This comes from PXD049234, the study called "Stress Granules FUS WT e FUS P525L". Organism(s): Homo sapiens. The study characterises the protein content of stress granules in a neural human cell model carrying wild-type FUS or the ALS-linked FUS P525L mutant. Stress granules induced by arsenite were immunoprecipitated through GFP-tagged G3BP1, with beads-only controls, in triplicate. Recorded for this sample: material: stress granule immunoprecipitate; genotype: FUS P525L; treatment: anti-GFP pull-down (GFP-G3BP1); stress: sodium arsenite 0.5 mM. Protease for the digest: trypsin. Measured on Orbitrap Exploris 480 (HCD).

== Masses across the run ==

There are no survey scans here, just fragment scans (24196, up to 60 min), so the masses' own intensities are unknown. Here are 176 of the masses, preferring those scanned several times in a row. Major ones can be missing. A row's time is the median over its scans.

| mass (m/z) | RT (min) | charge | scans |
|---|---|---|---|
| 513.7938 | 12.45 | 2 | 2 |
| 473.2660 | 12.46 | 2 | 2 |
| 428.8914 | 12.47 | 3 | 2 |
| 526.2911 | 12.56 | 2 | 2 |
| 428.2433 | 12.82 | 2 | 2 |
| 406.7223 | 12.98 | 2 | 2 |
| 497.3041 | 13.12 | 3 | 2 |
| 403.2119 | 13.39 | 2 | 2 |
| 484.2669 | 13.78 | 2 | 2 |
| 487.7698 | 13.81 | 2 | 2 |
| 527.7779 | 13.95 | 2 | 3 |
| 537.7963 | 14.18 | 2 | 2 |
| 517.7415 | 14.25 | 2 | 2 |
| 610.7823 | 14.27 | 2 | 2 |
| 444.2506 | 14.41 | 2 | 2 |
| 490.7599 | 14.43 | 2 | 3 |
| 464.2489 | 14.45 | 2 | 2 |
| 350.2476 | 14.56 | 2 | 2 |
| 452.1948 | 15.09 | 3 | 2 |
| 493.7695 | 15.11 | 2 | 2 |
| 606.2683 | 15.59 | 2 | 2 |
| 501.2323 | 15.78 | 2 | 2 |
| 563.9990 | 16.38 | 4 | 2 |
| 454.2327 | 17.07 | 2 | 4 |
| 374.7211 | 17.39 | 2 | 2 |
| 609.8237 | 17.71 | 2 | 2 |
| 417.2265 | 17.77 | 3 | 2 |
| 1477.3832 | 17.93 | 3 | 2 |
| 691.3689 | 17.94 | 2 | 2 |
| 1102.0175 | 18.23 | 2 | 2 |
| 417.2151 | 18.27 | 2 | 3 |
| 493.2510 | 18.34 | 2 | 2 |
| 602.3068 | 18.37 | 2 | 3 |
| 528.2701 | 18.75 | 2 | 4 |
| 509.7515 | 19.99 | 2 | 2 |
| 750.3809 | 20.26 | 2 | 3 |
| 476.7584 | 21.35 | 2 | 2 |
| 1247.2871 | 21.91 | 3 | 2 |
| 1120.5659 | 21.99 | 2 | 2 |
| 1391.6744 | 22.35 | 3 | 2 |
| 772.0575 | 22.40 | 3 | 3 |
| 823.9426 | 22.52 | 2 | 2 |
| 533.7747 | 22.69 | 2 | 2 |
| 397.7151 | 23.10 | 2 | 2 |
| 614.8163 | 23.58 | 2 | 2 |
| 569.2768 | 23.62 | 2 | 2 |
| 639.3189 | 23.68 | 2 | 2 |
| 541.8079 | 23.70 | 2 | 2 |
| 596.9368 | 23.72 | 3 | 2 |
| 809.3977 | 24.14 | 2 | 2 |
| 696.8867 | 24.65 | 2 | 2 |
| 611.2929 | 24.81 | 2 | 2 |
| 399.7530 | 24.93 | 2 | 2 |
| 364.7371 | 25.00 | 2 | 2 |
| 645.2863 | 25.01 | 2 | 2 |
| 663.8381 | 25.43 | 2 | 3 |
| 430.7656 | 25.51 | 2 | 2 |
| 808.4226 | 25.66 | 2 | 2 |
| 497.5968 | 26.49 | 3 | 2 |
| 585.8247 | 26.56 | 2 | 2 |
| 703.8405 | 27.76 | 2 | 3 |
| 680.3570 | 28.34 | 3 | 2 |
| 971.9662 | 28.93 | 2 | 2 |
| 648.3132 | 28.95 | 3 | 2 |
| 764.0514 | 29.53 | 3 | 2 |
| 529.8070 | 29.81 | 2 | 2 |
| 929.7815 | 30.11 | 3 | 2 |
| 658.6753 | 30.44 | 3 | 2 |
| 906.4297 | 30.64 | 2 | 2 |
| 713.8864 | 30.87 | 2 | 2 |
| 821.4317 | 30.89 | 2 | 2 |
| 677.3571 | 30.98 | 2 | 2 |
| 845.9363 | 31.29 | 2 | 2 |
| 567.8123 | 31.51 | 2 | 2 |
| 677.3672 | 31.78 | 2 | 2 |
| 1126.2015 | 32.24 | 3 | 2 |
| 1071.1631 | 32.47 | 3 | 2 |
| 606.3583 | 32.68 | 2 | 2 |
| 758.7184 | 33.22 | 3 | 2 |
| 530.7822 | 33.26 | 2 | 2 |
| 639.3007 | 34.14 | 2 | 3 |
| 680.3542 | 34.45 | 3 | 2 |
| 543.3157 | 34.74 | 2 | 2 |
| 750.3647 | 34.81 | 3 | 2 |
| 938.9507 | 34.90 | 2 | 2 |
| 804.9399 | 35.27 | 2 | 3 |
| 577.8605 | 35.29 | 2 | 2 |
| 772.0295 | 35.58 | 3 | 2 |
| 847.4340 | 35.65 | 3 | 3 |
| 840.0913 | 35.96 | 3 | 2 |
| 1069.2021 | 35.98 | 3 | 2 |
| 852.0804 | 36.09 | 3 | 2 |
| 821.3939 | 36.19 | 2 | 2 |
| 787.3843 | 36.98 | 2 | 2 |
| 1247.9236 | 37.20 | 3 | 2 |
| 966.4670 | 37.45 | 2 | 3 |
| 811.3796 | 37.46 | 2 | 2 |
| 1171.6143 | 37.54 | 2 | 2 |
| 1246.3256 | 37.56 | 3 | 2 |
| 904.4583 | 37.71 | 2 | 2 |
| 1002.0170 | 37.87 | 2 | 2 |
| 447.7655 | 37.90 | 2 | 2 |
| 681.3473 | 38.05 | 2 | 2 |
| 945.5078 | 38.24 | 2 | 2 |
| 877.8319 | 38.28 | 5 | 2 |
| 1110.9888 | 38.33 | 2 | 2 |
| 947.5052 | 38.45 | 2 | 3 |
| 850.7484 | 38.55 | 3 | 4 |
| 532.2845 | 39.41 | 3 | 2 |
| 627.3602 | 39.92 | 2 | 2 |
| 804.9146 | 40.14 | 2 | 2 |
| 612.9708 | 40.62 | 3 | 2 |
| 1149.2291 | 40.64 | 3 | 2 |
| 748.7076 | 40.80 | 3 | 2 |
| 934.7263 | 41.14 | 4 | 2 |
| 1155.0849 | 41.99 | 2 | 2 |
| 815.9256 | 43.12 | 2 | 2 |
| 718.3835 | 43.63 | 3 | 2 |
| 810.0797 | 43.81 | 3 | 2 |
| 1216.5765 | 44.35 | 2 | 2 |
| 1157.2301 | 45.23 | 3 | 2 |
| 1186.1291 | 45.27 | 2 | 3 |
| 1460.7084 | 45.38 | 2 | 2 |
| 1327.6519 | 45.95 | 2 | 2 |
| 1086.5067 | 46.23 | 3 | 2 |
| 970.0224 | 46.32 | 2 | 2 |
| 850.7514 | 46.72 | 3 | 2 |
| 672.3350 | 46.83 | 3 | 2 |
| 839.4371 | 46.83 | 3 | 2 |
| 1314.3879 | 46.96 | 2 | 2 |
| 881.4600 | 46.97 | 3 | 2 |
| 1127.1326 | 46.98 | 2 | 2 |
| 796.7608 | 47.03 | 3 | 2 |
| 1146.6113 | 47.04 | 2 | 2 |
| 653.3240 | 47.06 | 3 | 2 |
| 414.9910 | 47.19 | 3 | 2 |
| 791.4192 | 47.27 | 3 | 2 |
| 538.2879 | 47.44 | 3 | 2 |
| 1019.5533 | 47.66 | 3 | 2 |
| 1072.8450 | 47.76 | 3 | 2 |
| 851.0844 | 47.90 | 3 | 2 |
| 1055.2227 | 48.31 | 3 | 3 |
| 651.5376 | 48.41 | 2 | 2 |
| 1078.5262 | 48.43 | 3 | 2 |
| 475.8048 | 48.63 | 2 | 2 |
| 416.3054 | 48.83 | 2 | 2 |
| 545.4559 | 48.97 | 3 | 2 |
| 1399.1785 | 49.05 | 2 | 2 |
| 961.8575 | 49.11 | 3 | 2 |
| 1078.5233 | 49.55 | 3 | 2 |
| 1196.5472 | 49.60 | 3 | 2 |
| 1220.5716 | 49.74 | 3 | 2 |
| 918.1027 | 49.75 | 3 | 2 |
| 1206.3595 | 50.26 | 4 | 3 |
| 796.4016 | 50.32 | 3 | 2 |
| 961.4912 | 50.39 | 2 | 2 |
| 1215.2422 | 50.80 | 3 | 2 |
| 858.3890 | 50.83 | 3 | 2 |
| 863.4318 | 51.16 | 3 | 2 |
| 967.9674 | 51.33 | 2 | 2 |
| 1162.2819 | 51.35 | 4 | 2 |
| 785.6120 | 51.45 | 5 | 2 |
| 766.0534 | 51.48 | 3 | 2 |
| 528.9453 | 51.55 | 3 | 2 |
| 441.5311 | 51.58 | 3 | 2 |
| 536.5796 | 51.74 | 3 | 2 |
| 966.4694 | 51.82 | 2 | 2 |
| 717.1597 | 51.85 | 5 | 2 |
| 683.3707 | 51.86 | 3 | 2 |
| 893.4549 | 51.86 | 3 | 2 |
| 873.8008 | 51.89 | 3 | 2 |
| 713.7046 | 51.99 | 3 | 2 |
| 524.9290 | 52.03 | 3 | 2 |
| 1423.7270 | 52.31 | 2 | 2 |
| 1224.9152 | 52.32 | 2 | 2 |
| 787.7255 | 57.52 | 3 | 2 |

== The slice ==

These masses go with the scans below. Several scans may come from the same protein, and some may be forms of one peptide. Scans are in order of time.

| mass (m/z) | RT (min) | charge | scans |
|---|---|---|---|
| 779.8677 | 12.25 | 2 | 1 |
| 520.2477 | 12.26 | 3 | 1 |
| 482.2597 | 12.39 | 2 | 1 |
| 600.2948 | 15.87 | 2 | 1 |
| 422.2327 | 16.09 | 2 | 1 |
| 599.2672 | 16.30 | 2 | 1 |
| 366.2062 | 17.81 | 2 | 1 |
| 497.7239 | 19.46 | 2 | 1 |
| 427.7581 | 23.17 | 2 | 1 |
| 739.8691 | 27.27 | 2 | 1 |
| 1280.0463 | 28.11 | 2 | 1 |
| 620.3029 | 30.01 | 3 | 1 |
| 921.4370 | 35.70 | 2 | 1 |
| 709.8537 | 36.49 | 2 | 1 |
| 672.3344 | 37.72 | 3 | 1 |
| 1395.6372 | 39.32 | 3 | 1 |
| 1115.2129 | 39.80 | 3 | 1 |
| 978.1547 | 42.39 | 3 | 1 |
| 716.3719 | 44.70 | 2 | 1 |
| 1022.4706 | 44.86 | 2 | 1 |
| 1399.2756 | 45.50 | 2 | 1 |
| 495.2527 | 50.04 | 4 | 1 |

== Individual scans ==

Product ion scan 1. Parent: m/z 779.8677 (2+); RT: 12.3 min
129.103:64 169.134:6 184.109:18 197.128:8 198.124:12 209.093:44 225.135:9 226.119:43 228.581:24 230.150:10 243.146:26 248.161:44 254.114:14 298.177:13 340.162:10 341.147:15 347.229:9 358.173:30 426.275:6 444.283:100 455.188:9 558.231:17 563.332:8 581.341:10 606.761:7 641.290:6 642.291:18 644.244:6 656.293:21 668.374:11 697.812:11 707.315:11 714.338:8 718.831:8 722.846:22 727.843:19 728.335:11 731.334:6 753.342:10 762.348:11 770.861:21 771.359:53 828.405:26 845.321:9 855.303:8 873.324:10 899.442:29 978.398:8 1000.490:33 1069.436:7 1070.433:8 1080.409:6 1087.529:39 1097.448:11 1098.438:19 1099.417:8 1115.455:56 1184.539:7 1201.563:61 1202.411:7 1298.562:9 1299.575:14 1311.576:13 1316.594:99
Interpreted peaks: 248.161 = y2 | 347.229 = y3 | 444.283 = y4 | 581.341 = y5 | 668.374 = y6 | 828.405 = y7 | 899.442 = y8 | 1000.490 = y9 | 1087.529 = y10 | 1201.563 = y11 | 1316.594 = y12 | 722.846 = y13²⁺ | 243.146 = b2 | 358.173 = b3 | 731.334 = b7 | 978.398 = b9 | 1115.455 = b10 | 558.231 = b10²⁺ | 606.761 = b11²⁺ | 1311.576 = b12 | 656.293 = b12²⁺ | 129.103 = y1-H2O | 230.150 = y2-H2O | 426.275 = y4-H2O | 563.332 = y5-H2O | 1184.539 = y11-NH3 | 1299.575 = y12-NH3 | 714.338 = y13-NH3²⁺ | 225.135 = b2-H2O | 226.119 = b2-NH3 | 340.162 = b3-H2O | 341.147 = b3-NH3 | 455.188 = b4-NH3 | 642.291 = b6-H2O | 1097.448 = b10-H2O | 1098.438 = b10-NH3 | 697.812 = b13-H2O²⁺ | 770.861 = precursor-H2O²⁺ | 771.359 = precursor-NH3²⁺ | 169.134 = internal PV-CO | 197.128 = internal PV | 298.177 = internal PVT
Candidate sequences:
  NKDNSTAC[Carbamidomethyl]SHPVTK: 0.99
Protein: Zinc finger CCCH domain-containing protein 7A (ZC3H7A, Q8IWR0)

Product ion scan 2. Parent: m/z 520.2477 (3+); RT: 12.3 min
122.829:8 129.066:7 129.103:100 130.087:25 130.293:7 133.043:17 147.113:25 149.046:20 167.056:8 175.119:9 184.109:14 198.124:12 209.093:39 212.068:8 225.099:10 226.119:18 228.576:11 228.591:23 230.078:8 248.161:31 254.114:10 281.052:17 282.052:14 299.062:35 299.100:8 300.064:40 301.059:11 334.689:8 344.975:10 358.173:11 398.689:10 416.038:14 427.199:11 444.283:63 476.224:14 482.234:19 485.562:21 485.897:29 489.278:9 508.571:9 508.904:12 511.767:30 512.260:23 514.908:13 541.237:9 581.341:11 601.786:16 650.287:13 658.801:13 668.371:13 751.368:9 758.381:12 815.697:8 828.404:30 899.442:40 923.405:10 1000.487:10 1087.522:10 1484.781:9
The same neutral mass as scan 1, at another charge and at about the same time. Shared peaks include that scan's y2, y4, y5, y6, y7, y8, y9 and y10.
Interpreted peaks: 147.113 = y1 | 248.161 = y2 | 444.283 = y4 | 581.341 = y5 | 668.371 = y6 | 334.689 = y6²⁺ | 828.404 = y7 | 899.442 = y8 | 1000.487 = y9 | 1087.522 = y10 | 658.801 = y12²⁺ | 482.234 = y13³⁺ | 358.173 = b3 | 129.103 = y1-H2O | 130.087 = y1-NH3 | 650.287 = y12-NH3²⁺ | 226.119 = b2-NH3 | 541.237 = b5-H2O | 133.043 = imm. C(cam)
Candidate sequences:
  NKDNSTAC[Carbamidomethyl]SHPVTK: 0.99
Protein: Zinc finger CCCH domain-containing protein 7A (ZC3H7A, Q8IWR0)

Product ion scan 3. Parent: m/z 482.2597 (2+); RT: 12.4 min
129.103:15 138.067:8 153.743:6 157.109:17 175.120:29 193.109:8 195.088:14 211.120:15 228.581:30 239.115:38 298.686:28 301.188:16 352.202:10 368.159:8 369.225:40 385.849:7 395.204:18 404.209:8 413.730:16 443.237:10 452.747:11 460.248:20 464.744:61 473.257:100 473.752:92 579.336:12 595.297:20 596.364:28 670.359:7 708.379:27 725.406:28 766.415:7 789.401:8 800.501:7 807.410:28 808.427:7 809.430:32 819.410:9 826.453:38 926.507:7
Interpreted peaks: 175.120 = y1 | 369.225 = y3 | 596.364 = y5 | 298.686 = y5²⁺ | 725.406 = y6 | 826.453 = y7 | 413.730 = y7²⁺ | 239.115 = b2 | 368.159 = b3 | 595.297 = b5 | 789.401 = b7 | 395.204 = b7²⁺ | 157.109 = y1-H2O | 352.202 = y3-NH3 | 579.336 = y5-NH3 | 708.379 = y6-NH3 | 809.430 = y7-NH3 | 211.120 = a2 | 473.257 = precursor-H2O²⁺ | 473.752 = precursor-NH3²⁺
Candidate sequences:
  HTEARPPR: 0.99
Protein: Coronin-7 (CORO7, P57737)

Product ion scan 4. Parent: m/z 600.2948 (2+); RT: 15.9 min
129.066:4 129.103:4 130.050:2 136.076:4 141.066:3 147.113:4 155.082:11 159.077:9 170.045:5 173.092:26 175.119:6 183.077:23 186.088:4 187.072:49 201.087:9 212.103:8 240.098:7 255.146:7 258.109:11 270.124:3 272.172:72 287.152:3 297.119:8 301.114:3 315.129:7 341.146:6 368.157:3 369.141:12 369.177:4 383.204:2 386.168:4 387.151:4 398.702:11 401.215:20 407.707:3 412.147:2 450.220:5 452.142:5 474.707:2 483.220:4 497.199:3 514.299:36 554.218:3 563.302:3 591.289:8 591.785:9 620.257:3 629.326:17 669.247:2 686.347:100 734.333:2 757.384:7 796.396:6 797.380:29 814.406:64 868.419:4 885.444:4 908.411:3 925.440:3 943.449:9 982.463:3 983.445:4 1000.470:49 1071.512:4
Interpreted peaks: 147.113 = y1 | 450.220 = y4 | 563.302 = y5 | 757.384 = y7 | 885.444 = y8 | 1071.512 = y9 | 129.103 = y1-H2O | 868.419 = y8-NH3 | 620.257 = b5-NH3 | 287.152 = a2 | 591.289 = precursor-H2O²⁺ | 591.785 = precursor-NH3²⁺
Candidate sequences:
  QWQGHISSEK: 0.90
Protein: Zinc finger CCCH domain-containing protein 7A (ZC3H7A, Q8IWR0)

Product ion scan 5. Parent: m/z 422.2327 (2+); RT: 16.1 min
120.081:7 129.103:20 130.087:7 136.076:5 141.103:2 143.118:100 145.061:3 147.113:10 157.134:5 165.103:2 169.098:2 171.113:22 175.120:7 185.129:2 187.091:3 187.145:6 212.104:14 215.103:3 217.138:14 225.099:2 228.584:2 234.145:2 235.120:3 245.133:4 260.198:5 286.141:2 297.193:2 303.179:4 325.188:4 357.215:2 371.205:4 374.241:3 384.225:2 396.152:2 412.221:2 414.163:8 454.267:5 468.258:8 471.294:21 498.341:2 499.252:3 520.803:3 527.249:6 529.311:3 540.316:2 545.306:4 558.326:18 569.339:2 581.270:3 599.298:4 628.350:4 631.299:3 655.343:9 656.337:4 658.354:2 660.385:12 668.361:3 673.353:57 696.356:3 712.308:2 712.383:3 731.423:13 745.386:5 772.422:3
Interpreted peaks: 147.113 = y1 | 260.198 = y2 | 374.241 = y3 | 471.294 = y4 | 558.326 = y5 | 673.353 = y6 | 772.422 = y7 | 171.113 = b2 | 286.141 = b3 | 129.103 = y1-H2O | 130.087 = y1-NH3 | 357.215 = y3-NH3 | 454.267 = y4-NH3 | 540.316 = y5-H2O | 655.343 = y6-H2O | 143.118 = a2 | 212.104 = internal PN | 215.103 = internal VD | 325.188 = internal PNI | 412.221 = internal SPNI | 414.163 = internal DSPN
Candidate sequences:
  AVDSPNIK: 0.99
Protein: ATP-dependent RNA helicase DHX30 (DHX30, Q7L2E3)

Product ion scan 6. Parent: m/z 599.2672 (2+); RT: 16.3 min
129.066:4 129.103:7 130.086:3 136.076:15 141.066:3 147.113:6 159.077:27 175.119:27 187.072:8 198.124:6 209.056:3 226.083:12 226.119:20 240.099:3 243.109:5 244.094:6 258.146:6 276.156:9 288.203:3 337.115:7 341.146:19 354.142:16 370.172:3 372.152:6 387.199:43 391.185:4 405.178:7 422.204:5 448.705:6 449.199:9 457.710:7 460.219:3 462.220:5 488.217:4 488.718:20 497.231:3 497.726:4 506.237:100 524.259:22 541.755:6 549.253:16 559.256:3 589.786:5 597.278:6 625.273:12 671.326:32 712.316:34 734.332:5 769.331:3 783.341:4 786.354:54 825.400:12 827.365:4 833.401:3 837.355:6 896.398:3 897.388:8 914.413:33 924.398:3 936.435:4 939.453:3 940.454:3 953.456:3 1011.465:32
Interpreted peaks: 175.119 = y1 | 387.199 = y3 | 524.259 = y4 | 671.326 = y5 | 786.354 = y6 | 914.413 = y7 | 457.710 = y7²⁺ | 1011.465 = y8 | 506.237 = y8²⁺ | 541.755 = y9²⁺ | 187.072 = b2 | 370.172 = y3-NH3 | 769.331 = y6-NH3 | 896.398 = y7-H2O | 897.388 = y7-NH3 | 448.705 = y7-H2O²⁺ | 449.199 = y7-NH3²⁺ | 497.231 = y8-H2O²⁺ | 497.726 = y8-NH3²⁺ | 159.077 = a2 | 198.124 = internal PQ-CO | 226.119 = internal PQ | 244.094 = internal QD | 341.146 = internal PQD | 488.217 = internal PQDF | 625.273 = internal PQDFH
Candidate sequences:
  DAPQDFHPDR: 0.99
Protein: Filamin-A (FLNA, P21333)

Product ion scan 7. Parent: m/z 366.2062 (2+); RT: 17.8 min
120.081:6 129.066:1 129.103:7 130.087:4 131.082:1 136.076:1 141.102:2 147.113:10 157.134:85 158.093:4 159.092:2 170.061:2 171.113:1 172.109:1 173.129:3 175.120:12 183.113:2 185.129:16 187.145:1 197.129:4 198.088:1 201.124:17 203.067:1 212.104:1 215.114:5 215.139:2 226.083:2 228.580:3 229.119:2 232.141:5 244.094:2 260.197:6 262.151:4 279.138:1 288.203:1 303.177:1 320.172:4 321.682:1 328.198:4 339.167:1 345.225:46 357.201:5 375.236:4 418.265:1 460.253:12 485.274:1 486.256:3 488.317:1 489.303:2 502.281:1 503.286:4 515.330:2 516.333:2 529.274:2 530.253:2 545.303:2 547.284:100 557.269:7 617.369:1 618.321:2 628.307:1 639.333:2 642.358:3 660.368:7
Interpreted peaks: 175.120 = y1 | 232.141 = y2 | 345.225 = y3 | 460.253 = y4 | 547.284 = y5 | 660.368 = y6 | 185.129 = b2 | 158.093 = y1-NH3 | 215.114 = y2-NH3 | 328.198 = y3-NH3 | 529.274 = y5-H2O | 530.253 = y5-NH3 | 642.358 = y6-H2O | 321.682 = y6-H2O²⁺ | 157.134 = a2 | 357.201 = precursor-H2O²⁺ | 171.113 = internal LG | 173.129 = internal LS-CO | 183.113 = internal LS-H2O | 201.124 = internal LS | 203.067 = internal SD | 229.119 = internal DL
Candidate sequences:
  ALSDLGR: 0.99
Protein: Zinc finger CCCH domain-containing protein 7A (ZC3H7A, Q8IWR0)

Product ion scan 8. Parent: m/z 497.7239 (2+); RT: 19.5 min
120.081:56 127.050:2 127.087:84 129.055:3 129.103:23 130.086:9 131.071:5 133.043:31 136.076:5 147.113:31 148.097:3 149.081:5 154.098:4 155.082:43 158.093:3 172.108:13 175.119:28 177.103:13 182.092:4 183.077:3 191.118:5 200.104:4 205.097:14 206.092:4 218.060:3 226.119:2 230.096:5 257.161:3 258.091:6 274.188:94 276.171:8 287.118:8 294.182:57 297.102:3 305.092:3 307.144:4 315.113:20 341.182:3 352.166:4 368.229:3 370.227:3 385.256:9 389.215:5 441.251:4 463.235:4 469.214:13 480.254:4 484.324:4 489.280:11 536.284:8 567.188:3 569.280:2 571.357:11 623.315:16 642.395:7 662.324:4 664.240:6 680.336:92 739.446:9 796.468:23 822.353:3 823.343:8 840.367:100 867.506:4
Interpreted peaks: 175.119 = y1 | 274.188 = y2 | 389.215 = y3 | 536.284 = y4 | 623.315 = y5 | 680.336 = y6 | 840.367 = y7 | 469.214 = y8²⁺ | 155.082 = b2 | 315.113 = b3 | 158.093 = y1-NH3 | 257.161 = y2-NH3 | 662.324 = y6-H2O | 822.353 = y7-H2O | 823.343 = y7-NH3 | 297.102 = b3-H2O | 127.087 = a2 | 287.118 = a3 | 218.060 = internal C[Carbamidomethyl]G | 230.096 = internal PC[Carbamidomethyl]-CO | 258.091 = internal PC[Carbamidomethyl] | 305.092 = internal C[Carbamidomethyl]GS | 664.240 = internal PC[Carbamidomethyl]GSFD | 120.081 = imm. F | 133.043 = imm. C(cam)
Candidate sequences:
  GPC[Carbamidomethyl]GSFDVR: 0.99
Protein: ATP-dependent RNA helicase DHX30 (DHX30, Q7L2E3)

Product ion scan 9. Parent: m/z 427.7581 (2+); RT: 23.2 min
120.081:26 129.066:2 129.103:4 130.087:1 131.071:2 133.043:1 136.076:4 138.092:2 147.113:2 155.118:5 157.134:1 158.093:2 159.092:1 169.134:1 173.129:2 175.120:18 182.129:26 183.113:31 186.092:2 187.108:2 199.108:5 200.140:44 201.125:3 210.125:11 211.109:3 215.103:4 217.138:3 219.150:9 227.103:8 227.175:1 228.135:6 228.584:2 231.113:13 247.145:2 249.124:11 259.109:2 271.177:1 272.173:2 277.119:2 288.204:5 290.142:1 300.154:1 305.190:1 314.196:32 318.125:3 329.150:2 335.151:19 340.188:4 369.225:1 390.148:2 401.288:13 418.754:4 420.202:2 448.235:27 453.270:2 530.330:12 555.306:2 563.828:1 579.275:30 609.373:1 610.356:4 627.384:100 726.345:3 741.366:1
Interpreted peaks: 175.120 = y1 | 288.204 = y2 | 401.288 = y3 | 530.330 = y4 | 627.384 = y5 | 314.196 = y5²⁺ | 228.135 = b2 | 158.093 = y1-NH3 | 271.177 = y2-NH3 | 609.373 = y5-H2O | 610.356 = y5-NH3 | 305.190 = y5-H2O²⁺ | 210.125 = b2-H2O | 211.109 = b2-NH3 | 200.140 = a2 | 418.754 = precursor-H2O²⁺ | 199.108 = internal PE-CO | 227.103 = internal PE | 227.175 = internal IL | 340.188 = internal PEI | 453.270 = internal PEIL
Candidate sequences:
  QVPEILR: 0.99
Protein: ATP-dependent RNA helicase DHX30 (DHX30, Q7L2E3)

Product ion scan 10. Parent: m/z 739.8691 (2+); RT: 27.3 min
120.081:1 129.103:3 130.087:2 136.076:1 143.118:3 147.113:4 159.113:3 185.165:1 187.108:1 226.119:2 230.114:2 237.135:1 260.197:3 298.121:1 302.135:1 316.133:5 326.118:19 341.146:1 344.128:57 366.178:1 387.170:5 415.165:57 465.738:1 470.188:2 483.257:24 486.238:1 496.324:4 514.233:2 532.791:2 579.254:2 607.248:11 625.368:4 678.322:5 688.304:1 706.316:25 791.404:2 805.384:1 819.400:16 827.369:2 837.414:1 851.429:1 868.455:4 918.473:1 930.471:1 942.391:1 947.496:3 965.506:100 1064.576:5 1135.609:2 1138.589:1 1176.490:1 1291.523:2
Interpreted peaks: 147.113 = y1 | 260.197 = y2 | 496.324 = y4 | 625.368 = y5 | 868.455 = y7 | 965.506 = y8 | 483.257 = y8²⁺ | 1064.576 = y9 | 532.791 = y9²⁺ | 1135.609 = y10 | 344.128 = b3 | 415.165 = b4 | 514.233 = b5 | 129.103 = y1-H2O | 130.087 = y1-NH3 | 851.429 = y7-NH3 | 947.496 = y8-H2O | 326.118 = b3-H2O | 316.133 = a3 | 387.170 = a4 | 486.238 = a5 | 226.119 = internal PQ | 237.135 = internal HV | 341.146 = internal PQD | 366.178 = internal EHV | 470.188 = internal PQDE | 607.248 = internal PQDEH | 706.316 = internal PQDEHV
Candidate sequences:
  C[Pyro-carbamidomethyl]SLAVPQDEHVIK: 0.70
Protein: Zinc finger CCCH domain-containing protein 7A (ZC3H7A, Q8IWR0), if the peptide is right

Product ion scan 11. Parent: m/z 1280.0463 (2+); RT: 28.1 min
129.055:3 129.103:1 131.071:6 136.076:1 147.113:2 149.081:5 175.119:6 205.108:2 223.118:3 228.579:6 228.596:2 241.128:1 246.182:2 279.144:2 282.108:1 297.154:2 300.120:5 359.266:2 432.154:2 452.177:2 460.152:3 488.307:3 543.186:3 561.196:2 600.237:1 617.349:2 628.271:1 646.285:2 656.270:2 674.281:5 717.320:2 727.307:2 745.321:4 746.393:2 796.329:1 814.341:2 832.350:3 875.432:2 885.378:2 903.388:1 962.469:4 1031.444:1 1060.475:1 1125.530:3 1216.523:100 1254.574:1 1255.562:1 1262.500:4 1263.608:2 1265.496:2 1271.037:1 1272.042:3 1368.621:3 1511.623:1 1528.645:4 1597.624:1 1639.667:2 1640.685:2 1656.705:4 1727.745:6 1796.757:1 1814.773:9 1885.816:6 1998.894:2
Interpreted peaks: 147.113 = y1 | 246.182 = y2 | 359.266 = y3 | 488.307 = y4 | 617.349 = y5 | 746.393 = y6 | 875.432 = y7 | 962.469 = y8 | 1125.530 = y9 | 1254.574 = y10 | 1368.621 = y11 | 1528.645 = y12 | 1656.705 = y13 | 1727.745 = y14 | 1814.773 = y15 | 1885.816 = y16 | 1998.894 = y17 | 300.120 = b3 | 460.152 = b4 | 561.196 = b5 | 674.281 = b6 | 745.321 = b7 | 832.350 = b8 | 903.388 = b9 | 1031.444 = b10 | 1597.624 = b14 | 129.103 = y1-H2O | 1511.623 = y12-NH3 | 1639.667 = y13-NH3 | 1796.757 = y15-H2O | 282.108 = b3-H2O | 543.186 = b5-H2O | 656.270 = b6-H2O | 727.307 = b7-H2O | 814.341 = b8-H2O | 885.378 = b9-H2O | 432.154 = a4 | 646.285 = a6 | 717.320 = a7 | 1271.037 = precursor-H2O²⁺ | 136.076 = imm. Y
Candidate sequences:
  PSDC[Carbamidomethyl]TLASAQC[Carbamidomethyl]NEYSEEEELVK: 0.99
Protein: ATP-dependent RNA helicase DHX30 (DHX30, Q7L2E3)

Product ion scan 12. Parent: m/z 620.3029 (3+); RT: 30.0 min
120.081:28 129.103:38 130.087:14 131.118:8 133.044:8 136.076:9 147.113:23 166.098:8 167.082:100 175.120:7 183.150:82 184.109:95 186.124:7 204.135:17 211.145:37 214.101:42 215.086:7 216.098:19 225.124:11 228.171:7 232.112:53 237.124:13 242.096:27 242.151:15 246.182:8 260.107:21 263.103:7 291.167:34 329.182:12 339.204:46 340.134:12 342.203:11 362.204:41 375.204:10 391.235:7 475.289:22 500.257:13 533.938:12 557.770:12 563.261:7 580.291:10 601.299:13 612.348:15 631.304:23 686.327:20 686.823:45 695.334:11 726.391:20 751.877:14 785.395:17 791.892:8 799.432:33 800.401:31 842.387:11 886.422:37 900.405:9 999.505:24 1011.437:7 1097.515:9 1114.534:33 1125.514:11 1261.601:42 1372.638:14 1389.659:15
Interpreted peaks: 147.113 = y1 | 204.135 = y2 | 291.167 = y3 | 362.204 = y4 | 475.289 = y5 | 612.348 = y6 | 726.391 = y7 | 886.422 = y8 | 999.505 = y9 | 500.257 = y9²⁺ | 1114.534 = y10 | 557.770 = y10²⁺ | 1261.601 = y11 | 631.304 = y11²⁺ | 1389.659 = y12 | 695.334 = y12²⁺ | 751.877 = y13²⁺ | 800.401 = y14²⁺ | 533.938 = y14³⁺ | 260.107 = b2 | 129.103 = y1-H2O | 130.087 = y1-NH3 | 186.124 = y2-H2O | 1097.515 = y10-NH3 | 1372.638 = y12-NH3 | 686.327 = y12-H2O²⁺ | 686.823 = y12-NH3²⁺ | 791.892 = y14-NH3²⁺ | 242.096 = b2-H2O | 340.134 = b3-NH3 | 580.291 = b5-H2O | 842.387 = b7-H2O | 232.112 = a2 | 183.150 = internal PL-CO | 211.145 = internal PL | 216.098 = internal ASG | 242.151 = internal LQ | 263.103 = internal FD | 329.182 = internal IASG | 339.204 = internal PLQ | 601.299 = internal PLQFD | 120.081 = imm. F | 133.044 = imm. C(cam)
Candidate sequences:
  QMPLQFDLC[Carbamidomethyl]NHIASGK: 0.99
Protein: Zinc finger CCCH domain-containing protein 7A (ZC3H7A, Q8IWR0)

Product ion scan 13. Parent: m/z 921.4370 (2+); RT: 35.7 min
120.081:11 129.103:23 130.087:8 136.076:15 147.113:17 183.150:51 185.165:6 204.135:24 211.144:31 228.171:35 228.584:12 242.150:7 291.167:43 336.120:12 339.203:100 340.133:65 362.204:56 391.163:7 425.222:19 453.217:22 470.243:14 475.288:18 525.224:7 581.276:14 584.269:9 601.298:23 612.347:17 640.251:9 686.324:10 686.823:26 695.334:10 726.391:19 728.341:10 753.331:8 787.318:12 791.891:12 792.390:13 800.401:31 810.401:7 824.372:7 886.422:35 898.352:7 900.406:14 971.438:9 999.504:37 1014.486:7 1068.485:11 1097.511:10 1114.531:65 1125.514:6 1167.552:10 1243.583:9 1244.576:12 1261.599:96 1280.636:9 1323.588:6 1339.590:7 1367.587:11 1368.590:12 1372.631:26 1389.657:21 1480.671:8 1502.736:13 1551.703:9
Relative to scan 12, the neutral mass is about 17.03 Da lighter. Recurring here: that scan's y7, y8, y9, y10, y11, y12, y12²⁺ and y14²⁺.
Interpreted peaks: 147.113 = y1 | 204.135 = y2 | 291.167 = y3 | 362.204 = y4 | 475.288 = y5 | 612.347 = y6 | 726.391 = y7 | 886.422 = y8 | 999.504 = y9 | 1114.531 = y10 | 1261.599 = y11 | 1389.657 = y12 | 695.334 = y12²⁺ | 1502.736 = y13 | 800.401 = y14²⁺ | 340.133 = b3 | 453.217 = b4 | 581.276 = b5 | 728.341 = b6 | 1367.587 = b11 | 1480.671 = b12 | 1551.703 = b13 | 129.103 = y1-H2O | 130.087 = y1-NH3 | 1097.511 = y10-NH3 | 1243.583 = y11-H2O | 1244.576 = y11-NH3 | 1372.631 = y12-NH3 | 686.324 = y12-H2O²⁺ | 686.823 = y12-NH3²⁺ | 791.891 = y14-NH3²⁺ | 425.222 = a4 | 1339.590 = a11 | 183.150 = internal PL-CO | 211.144 = internal PL | 242.150 = internal LQ | 339.203 = internal PLQ | 391.163 = internal QFD | 470.243 = internal MPLQ | 525.224 = internal LC[Carbamidomethyl]NH | 601.298 = internal PLQFD | 120.081 = imm. F | 792.390 = y14-NH3²⁺ isotope | 1368.590 = b11 isotope
Candidate sequences:
  [Gln->pyro-Glu]-QMPLQFDLC[Carbamidomethyl]NHIASGK: 0.99
Protein: Zinc finger CCCH domain-containing protein 7A (ZC3H7A, Q8IWR0)

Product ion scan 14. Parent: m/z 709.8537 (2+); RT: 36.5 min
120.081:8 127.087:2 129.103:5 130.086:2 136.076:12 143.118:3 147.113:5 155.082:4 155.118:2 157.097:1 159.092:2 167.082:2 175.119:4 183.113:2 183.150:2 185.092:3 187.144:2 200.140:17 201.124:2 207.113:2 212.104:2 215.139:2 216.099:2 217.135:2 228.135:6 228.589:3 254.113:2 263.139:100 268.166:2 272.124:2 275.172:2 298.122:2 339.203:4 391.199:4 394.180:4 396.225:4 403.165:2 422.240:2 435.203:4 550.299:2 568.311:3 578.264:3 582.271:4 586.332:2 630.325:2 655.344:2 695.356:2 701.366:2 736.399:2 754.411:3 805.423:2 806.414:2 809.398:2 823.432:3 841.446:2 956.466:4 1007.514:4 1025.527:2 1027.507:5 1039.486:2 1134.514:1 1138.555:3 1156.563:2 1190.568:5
Interpreted peaks: 263.139 = y2 | 394.180 = y3 | 578.264 = y5 | 155.082 = b2 | 268.166 = b3 | 396.225 = b4 | 568.311 = b6 | 655.344 = b7 | 754.411 = b8 | 841.446 = b9 | 1025.527 = b11 | 1156.563 = b12 | 1134.514 = y11-NH3 | 550.299 = b6-H2O | 736.399 = b8-H2O | 823.432 = b9-H2O | 1007.514 = b11-H2O | 1138.555 = b12-H2O | 127.087 = a2 | 157.097 = internal SP-CO | 167.082 = internal SP-H2O | 185.092 = internal SP | 254.113 = internal SPS-H2O | 272.124 = internal SPS | 339.203 = internal PLQ | 403.165 = internal SPSM | 120.081 = imm. F
Candidate sequences:
  GPLQTASVSPSMPF: 0.99
Protein: Zinc finger CCCH domain-containing protein 7A (ZC3H7A, Q8IWR0)

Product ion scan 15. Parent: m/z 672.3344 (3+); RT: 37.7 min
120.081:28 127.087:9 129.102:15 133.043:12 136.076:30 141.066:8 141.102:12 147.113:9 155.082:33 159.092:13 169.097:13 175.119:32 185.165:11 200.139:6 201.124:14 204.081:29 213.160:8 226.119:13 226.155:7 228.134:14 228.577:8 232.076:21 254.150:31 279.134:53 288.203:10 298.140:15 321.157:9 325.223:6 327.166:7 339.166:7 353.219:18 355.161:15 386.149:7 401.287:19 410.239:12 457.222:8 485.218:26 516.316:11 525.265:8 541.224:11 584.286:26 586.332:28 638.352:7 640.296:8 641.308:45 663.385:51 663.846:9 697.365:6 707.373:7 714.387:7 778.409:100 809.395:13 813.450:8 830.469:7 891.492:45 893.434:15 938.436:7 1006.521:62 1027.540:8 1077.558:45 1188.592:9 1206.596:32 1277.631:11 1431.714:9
Interpreted peaks: 175.119 = y1 | 288.203 = y2 | 401.287 = y3 | 516.316 = y4 | 663.385 = y5 | 778.409 = y6 | 891.492 = y7 | 1006.521 = y8 | 1077.558 = y9 | 1206.596 = y10 | 1277.631 = y11 | 1431.714 = y13 | 232.076 = b2 | 386.149 = b4 | 485.218 = b5 | 584.286 = b6 | 641.308 = b7 | 809.395 = b9 | 938.436 = b10 | 1188.592 = y10-H2O | 133.043 = a1 | 204.081 = a2 | 457.222 = a5 | 127.087 = internal PG-CO | 141.102 = internal AP-CO | 155.082 = internal PG | 169.097 = internal AP | 226.119 = internal APG | 254.150 = internal PGV | 298.140 = internal PAE | 353.219 = internal PGVV | 355.161 = internal GPAE | 410.239 = internal PGVVG | 120.081 = imm. F
Candidate sequences:
  C[Carbamidomethyl]APGVVGPAEADIDFDIIR: 0.99
Protein: Filamin-A (FLNA, P21333)

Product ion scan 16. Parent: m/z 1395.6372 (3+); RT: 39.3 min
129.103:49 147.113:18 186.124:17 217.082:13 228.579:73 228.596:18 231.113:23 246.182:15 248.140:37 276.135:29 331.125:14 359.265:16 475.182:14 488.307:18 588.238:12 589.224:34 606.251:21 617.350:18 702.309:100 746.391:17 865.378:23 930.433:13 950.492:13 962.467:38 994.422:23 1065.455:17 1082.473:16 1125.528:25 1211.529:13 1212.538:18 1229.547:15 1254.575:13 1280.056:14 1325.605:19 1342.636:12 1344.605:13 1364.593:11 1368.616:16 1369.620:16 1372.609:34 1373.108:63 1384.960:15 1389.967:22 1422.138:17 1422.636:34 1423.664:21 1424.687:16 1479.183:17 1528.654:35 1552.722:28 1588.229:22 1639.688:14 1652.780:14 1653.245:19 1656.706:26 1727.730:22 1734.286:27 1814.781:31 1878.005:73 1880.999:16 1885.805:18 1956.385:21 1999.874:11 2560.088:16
Compared with scan 11, this peptide measures about 1625.81 Da heavier. Recurring here: that scan's y9, y10, y11, y12, y13, y14, y15 and y16.
Interpreted peaks: 147.113 = y1 | 246.182 = y2 | 359.265 = y3 | 488.307 = y4 | 617.350 = y5 | 746.391 = y6 | 962.467 = y8 | 1125.528 = y9 | 1254.575 = y10 | 1368.616 = y11 | 1528.654 = y12 | 1656.706 = y13 | 1727.730 = y14 | 1814.781 = y15 | 1885.805 = y16 | 1280.056 = y22²⁺ | 1372.609 = y24²⁺ | 1422.138 = y25²⁺ | 276.135 = b2 | 606.251 = b5 | 1082.473 = b9 | 1229.547 = b10 | 1342.636 = b11 | 129.103 = y1-H2O | 1639.688 = y13-NH3 | 475.182 = b4-NH3 | 588.238 = b5-H2O | 589.224 = b5-NH3 | 702.309 = b6-NH3 | 865.378 = b7-NH3 | 994.422 = b8-NH3 | 1065.455 = b9-NH3 | 1211.529 = b10-H2O | 1325.605 = b11-NH3 | 1424.687 = b12-NH3 | 248.140 = a2 | 1389.967 = precursor-NH3³⁺ | 186.124 = internal GK | 217.082 = internal SE | 331.125 = internal SEN | 1212.538 = b10-H2O isotope | 1369.620 = y11 isotope | 1373.108 = y24²⁺ isotope | 1422.636 = y25²⁺ isotope
Candidate sequences:
  QFSENIYEAFLVGKPSDC[Carbamidomethyl]TLASAQC[Carbamidomethyl]NEYSEEEELVK: 0.99
Protein: ATP-dependent RNA helicase DHX30 (DHX30, Q7L2E3)

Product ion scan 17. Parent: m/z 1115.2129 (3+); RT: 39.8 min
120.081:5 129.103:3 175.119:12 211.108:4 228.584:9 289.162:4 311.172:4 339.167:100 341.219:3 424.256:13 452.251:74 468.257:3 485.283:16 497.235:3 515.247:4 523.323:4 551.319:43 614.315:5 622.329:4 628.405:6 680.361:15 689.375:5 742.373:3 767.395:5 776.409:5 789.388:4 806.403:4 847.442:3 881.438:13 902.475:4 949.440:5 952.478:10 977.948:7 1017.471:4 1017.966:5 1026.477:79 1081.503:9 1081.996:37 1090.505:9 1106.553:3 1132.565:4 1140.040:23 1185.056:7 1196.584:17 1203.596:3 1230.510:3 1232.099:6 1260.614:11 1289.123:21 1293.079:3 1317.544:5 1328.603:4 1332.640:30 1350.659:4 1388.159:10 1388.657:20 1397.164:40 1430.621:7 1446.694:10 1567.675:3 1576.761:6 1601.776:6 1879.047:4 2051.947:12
Interpreted peaks: none made
Candidate sequences: no reliable match
Seems to contain ions of: FDGEQLATDPVDHTDQPEFATELAWEIDR (3+, m/z 1115.84): 175.119 = y1 | 789.388 = y6 | 902.475 = y7 | 1132.565 = y9 | 1203.596 = y10 | 1576.761 = y13

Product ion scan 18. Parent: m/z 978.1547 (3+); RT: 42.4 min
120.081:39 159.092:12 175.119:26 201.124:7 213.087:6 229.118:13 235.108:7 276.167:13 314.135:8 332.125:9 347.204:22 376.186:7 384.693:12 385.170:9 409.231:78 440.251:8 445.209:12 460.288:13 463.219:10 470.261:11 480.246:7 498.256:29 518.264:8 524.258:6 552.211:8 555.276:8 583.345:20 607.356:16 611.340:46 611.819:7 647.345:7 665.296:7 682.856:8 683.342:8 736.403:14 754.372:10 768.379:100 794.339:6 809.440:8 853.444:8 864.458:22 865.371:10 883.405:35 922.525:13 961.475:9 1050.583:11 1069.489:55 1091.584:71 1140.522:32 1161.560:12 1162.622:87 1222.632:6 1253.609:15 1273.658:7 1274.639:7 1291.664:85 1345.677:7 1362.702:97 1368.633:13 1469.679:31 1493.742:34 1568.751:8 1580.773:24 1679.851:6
Interpreted peaks: 175.119 = y1 | 409.231 = y3 | 524.258 = y4 | 768.379 = y6 | 384.693 = y6²⁺ | 883.405 = y7 | 1069.489 = y8 | 1140.522 = y9 | 1253.609 = y10 | 1368.633 = y11 | 1469.679 = y12 | 1568.751 = y13 | 1161.560 = y21²⁺ | 498.256 = b5 | 611.340 = b6 | 809.440 = b8 | 922.525 = b9 | 1050.583 = b10 | 1222.632 = b12 | 1679.851 = b17 | 480.246 = b5-H2O | 470.261 = a5 | 583.345 = a6 | 201.124 = internal VT | 213.087 = internal PD | 229.118 = internal DL | 314.135 = internal PDT | 385.170 = internal PDTA | 440.251 = internal PTLQ | 555.276 = internal PTLQN[Deamidated] | 120.081 = imm. F | 159.092 = imm. W
Candidate sequences:
  LPDTALPTLQN[Deamidated]GAAVTDLAWDPFDPHR: 0.90
Protein: Coronin-7 (CORO7, P57737)

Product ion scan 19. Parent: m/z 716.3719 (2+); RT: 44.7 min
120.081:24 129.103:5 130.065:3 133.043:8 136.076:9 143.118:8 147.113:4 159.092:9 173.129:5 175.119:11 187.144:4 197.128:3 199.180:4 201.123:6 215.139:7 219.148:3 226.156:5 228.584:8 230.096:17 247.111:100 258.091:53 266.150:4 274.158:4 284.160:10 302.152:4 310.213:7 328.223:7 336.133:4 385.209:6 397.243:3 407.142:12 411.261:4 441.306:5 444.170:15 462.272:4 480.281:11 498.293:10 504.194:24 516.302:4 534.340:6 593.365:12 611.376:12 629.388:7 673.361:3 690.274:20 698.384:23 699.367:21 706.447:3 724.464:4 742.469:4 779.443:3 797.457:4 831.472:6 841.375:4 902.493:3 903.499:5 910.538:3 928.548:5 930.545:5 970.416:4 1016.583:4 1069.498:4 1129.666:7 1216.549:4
Interpreted peaks: 247.111 = y2 | 407.142 = y3 | 504.194 = y4 | 690.274 = y5 | 201.123 = b2 | 516.302 = b5 | 629.388 = b6 | 742.469 = b7 | 928.548 = b8 | 284.160 = b3-H2O | 397.243 = b4-H2O | 498.293 = b5-H2O | 611.376 = b6-H2O | 724.464 = b7-H2O | 910.538 = b8-H2O | 173.129 = a2 | 310.213 = internal LTL-H2O | 328.223 = internal LTL | 441.306 = internal LTLL | 444.170 = internal WPC[Carbamidomethyl] | 133.043 = imm. C(cam) | 159.092 = imm. W
Candidate sequences:
  LSTLTLLWPC[Carbamidomethyl]PM: 0.99
Protein: ATP-dependent RNA helicase DHX30 (DHX30, Q7L2E3)

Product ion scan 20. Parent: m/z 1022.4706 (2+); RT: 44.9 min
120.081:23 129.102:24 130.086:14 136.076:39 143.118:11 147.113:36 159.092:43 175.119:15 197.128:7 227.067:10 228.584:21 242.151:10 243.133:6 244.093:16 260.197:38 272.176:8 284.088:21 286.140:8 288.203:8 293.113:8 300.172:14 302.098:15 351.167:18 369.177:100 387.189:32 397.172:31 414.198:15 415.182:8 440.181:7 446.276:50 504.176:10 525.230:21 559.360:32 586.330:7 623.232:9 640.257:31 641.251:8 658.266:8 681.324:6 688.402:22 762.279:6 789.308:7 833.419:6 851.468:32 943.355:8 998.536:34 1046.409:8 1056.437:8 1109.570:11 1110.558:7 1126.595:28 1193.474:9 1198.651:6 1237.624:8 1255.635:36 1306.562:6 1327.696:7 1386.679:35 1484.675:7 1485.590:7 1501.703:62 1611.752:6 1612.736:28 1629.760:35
Interpreted peaks: 147.113 = y1 | 260.197 = y2 | 446.276 = y3 | 559.360 = y4 | 688.402 = y5 | 851.468 = y6 | 998.536 = y7 | 1126.595 = y8 | 1255.635 = y9 | 1386.679 = y10 | 1501.703 = y11 | 1629.760 = y12 | 302.098 = b3 | 415.182 = b4 | 658.266 = b6 | 789.308 = b7 | 1046.409 = b9 | 1193.474 = b10 | 1485.590 = b12 | 129.102 = y1-H2O | 130.086 = y1-NH3 | 1109.570 = y8-NH3 | 1237.624 = y9-H2O | 1484.675 = y11-NH3 | 1611.752 = y12-H2O | 1612.736 = y12-NH3 | 227.067 = b2-H2O | 284.088 = b3-H2O | 397.172 = b4-H2O | 525.230 = b5-H2O | 640.257 = b6-H2O | 387.189 = a4 | 242.151 = internal IQ | 243.133 = internal EL | 244.093 = internal QD | 272.176 = internal LW-CO | 286.140 = internal N[Deamidated]GI | 293.113 = internal YE | 300.172 = internal LW | 414.198 = internal N[Deamidated]GIQ | 440.181 = internal FYE | 504.176 = internal QDME | 120.081 = imm. F | 136.076 = imm. Y | 159.092 = imm. W
Candidate sequences:
  EN[Deamidated]GIQDMEQFYELWLK: 0.90
Protein: Zinc finger CCCH domain-containing protein 7A (ZC3H7A, Q8IWR0)

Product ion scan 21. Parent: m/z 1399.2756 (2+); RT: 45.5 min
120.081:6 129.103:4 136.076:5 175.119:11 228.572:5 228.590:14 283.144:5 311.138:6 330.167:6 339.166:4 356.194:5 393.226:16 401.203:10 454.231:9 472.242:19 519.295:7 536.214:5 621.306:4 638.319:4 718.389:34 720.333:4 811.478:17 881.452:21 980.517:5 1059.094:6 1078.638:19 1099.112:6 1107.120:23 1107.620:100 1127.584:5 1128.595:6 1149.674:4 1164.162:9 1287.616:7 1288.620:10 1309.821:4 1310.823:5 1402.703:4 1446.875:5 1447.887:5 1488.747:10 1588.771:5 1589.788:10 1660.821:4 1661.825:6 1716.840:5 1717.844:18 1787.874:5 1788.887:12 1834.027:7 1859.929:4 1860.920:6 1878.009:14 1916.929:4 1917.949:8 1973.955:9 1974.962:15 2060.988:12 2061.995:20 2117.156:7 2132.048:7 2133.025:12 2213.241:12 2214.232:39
Interpreted peaks: 175.119 = y1 | 1309.821 = y12 | 1446.875 = y13 | 2213.241 = y20 | 1107.120 = y20²⁺ | 330.167 = b3 | 401.203 = b4 | 472.242 = b5 | 1488.747 = b14 | 1099.112 = b21²⁺ | 454.231 = b5-H2O | 1310.823 = y12 isotope | 1447.887 = y13 isotope
Candidate sequences:
  SELAALPPSVQEEHGQLLALLAELLR: 0.90
Protein: ATP-dependent RNA helicase DHX30 (DHX30, Q7L2E3)
Probable co-eluting peptide: YFAGNLASGGAAGATSLC[Carbamidomethyl]FVYPLDFAR (2+, m/z 1398.67): 311.138 = b2 | 393.226 = y3 | 718.389 = y6 | 881.452 = y7 | 980.517 = y8 | 1127.584 = y9 | 1287.616 = y10 | 1716.840 = y15 | 1787.874 = y16

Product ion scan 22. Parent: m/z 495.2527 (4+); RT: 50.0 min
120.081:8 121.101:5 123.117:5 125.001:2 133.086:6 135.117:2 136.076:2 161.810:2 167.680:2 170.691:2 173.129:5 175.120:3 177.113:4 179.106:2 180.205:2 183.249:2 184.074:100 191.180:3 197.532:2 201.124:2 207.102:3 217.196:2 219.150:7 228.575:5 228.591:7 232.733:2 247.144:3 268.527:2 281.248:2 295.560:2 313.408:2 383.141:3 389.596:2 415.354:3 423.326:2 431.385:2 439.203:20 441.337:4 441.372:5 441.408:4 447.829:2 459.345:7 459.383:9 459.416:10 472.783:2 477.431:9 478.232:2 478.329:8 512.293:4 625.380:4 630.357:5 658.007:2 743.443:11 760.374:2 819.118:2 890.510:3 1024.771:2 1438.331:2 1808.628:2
Interpreted peaks: none made
Candidate sequences: no peptide assigned

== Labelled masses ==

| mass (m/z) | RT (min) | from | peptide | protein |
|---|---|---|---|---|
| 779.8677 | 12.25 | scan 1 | NKDNSTAC[Carbamidomethyl]SHPVTK | ZC3H7A |
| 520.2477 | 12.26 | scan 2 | NKDNSTAC[Carbamidomethyl]SHPVTK | ZC3H7A |
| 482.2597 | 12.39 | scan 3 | HTEARPPR | CORO7 |
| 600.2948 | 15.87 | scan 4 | QWQGHISSEK | ZC3H7A |
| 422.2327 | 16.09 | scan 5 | AVDSPNIK | DHX30 |
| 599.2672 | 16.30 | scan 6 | DAPQDFHPDR | FLNA |
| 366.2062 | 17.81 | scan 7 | ALSDLGR | ZC3H7A |
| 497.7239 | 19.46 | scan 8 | GPC[Carbamidomethyl]GSFDVR | DHX30 |
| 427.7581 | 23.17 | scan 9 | QVPEILR | DHX30 |
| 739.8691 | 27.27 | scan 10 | C[Pyro-carbamidomethyl]SLAVPQDEHVIK (uncertain) | ZC3H7A, if the peptide is right |
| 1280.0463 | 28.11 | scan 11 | PSDC[Carbamidomethyl]TLASAQC[Carbamidomethyl]NEYSEEEELVK | DHX30 |
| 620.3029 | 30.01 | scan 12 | QMPLQFDLC[Carbamidomethyl]NHIASGK | ZC3H7A |
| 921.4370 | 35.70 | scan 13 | [Gln->pyro-Glu]-QMPLQFDLC[Carbamidomethyl]NHIASGK | ZC3H7A |
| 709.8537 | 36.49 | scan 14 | GPLQTASVSPSMPF | ZC3H7A |
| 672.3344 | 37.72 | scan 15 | C[Carbamidomethyl]APGVVGPAEADIDFDIIR | FLNA |
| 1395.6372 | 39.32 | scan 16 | QFSENIYEAFLVGKPSDC[Carbamidomethyl]TLASAQC[Carbamidomethyl]NEYSEEEELVK | DHX30 |
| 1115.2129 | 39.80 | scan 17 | unknown | - |
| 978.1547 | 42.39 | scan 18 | LPDTALPTLQN[Deamidated]GAAVTDLAWDPFDPHR | CORO7 |
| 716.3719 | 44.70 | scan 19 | LSTLTLLWPC[Carbamidomethyl]PM | DHX30 |
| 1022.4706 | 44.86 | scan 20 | EN[Deamidated]GIQDMEQFYELWLK | ZC3H7A |
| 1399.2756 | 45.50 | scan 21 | SELAALPPSVQEEHGQLLALLAELLR | DHX30 |
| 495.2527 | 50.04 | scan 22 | unknown | - |

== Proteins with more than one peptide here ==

- Scans 1, 2, 4, 7, 12, 13, 14 and 20: 6 peptides of Zinc finger CCCH domain-containing protein 7A (ZC3H7A, Q8IWR0). These scans cover residues 132-138, 308-321, 587-600, 767-782, 807-822 and 871-880 of its 971 residues. Scan 10 may belong here too.
- Scans 3 and 18: 2 peptides of Coronin-7 (CORO7, P57737). These scans cover residues 11-18 and 533-559 of its 925 residues.
- Scans 5, 8, 9, 11, 16, 19 and 21: 7 peptides of ATP-dependent RNA helicase DHX30 (DHX30, Q7L2E3). These scans cover residues 277-288, 807-813, 839-846, 981-1016 and 1155-1189 of its 1194 residues.
- Scans 6 and 15: 2 peptides of Filamin-A (FLNA, P21333). These scans cover residues 665-674 and 810-828 of its 2647 residues.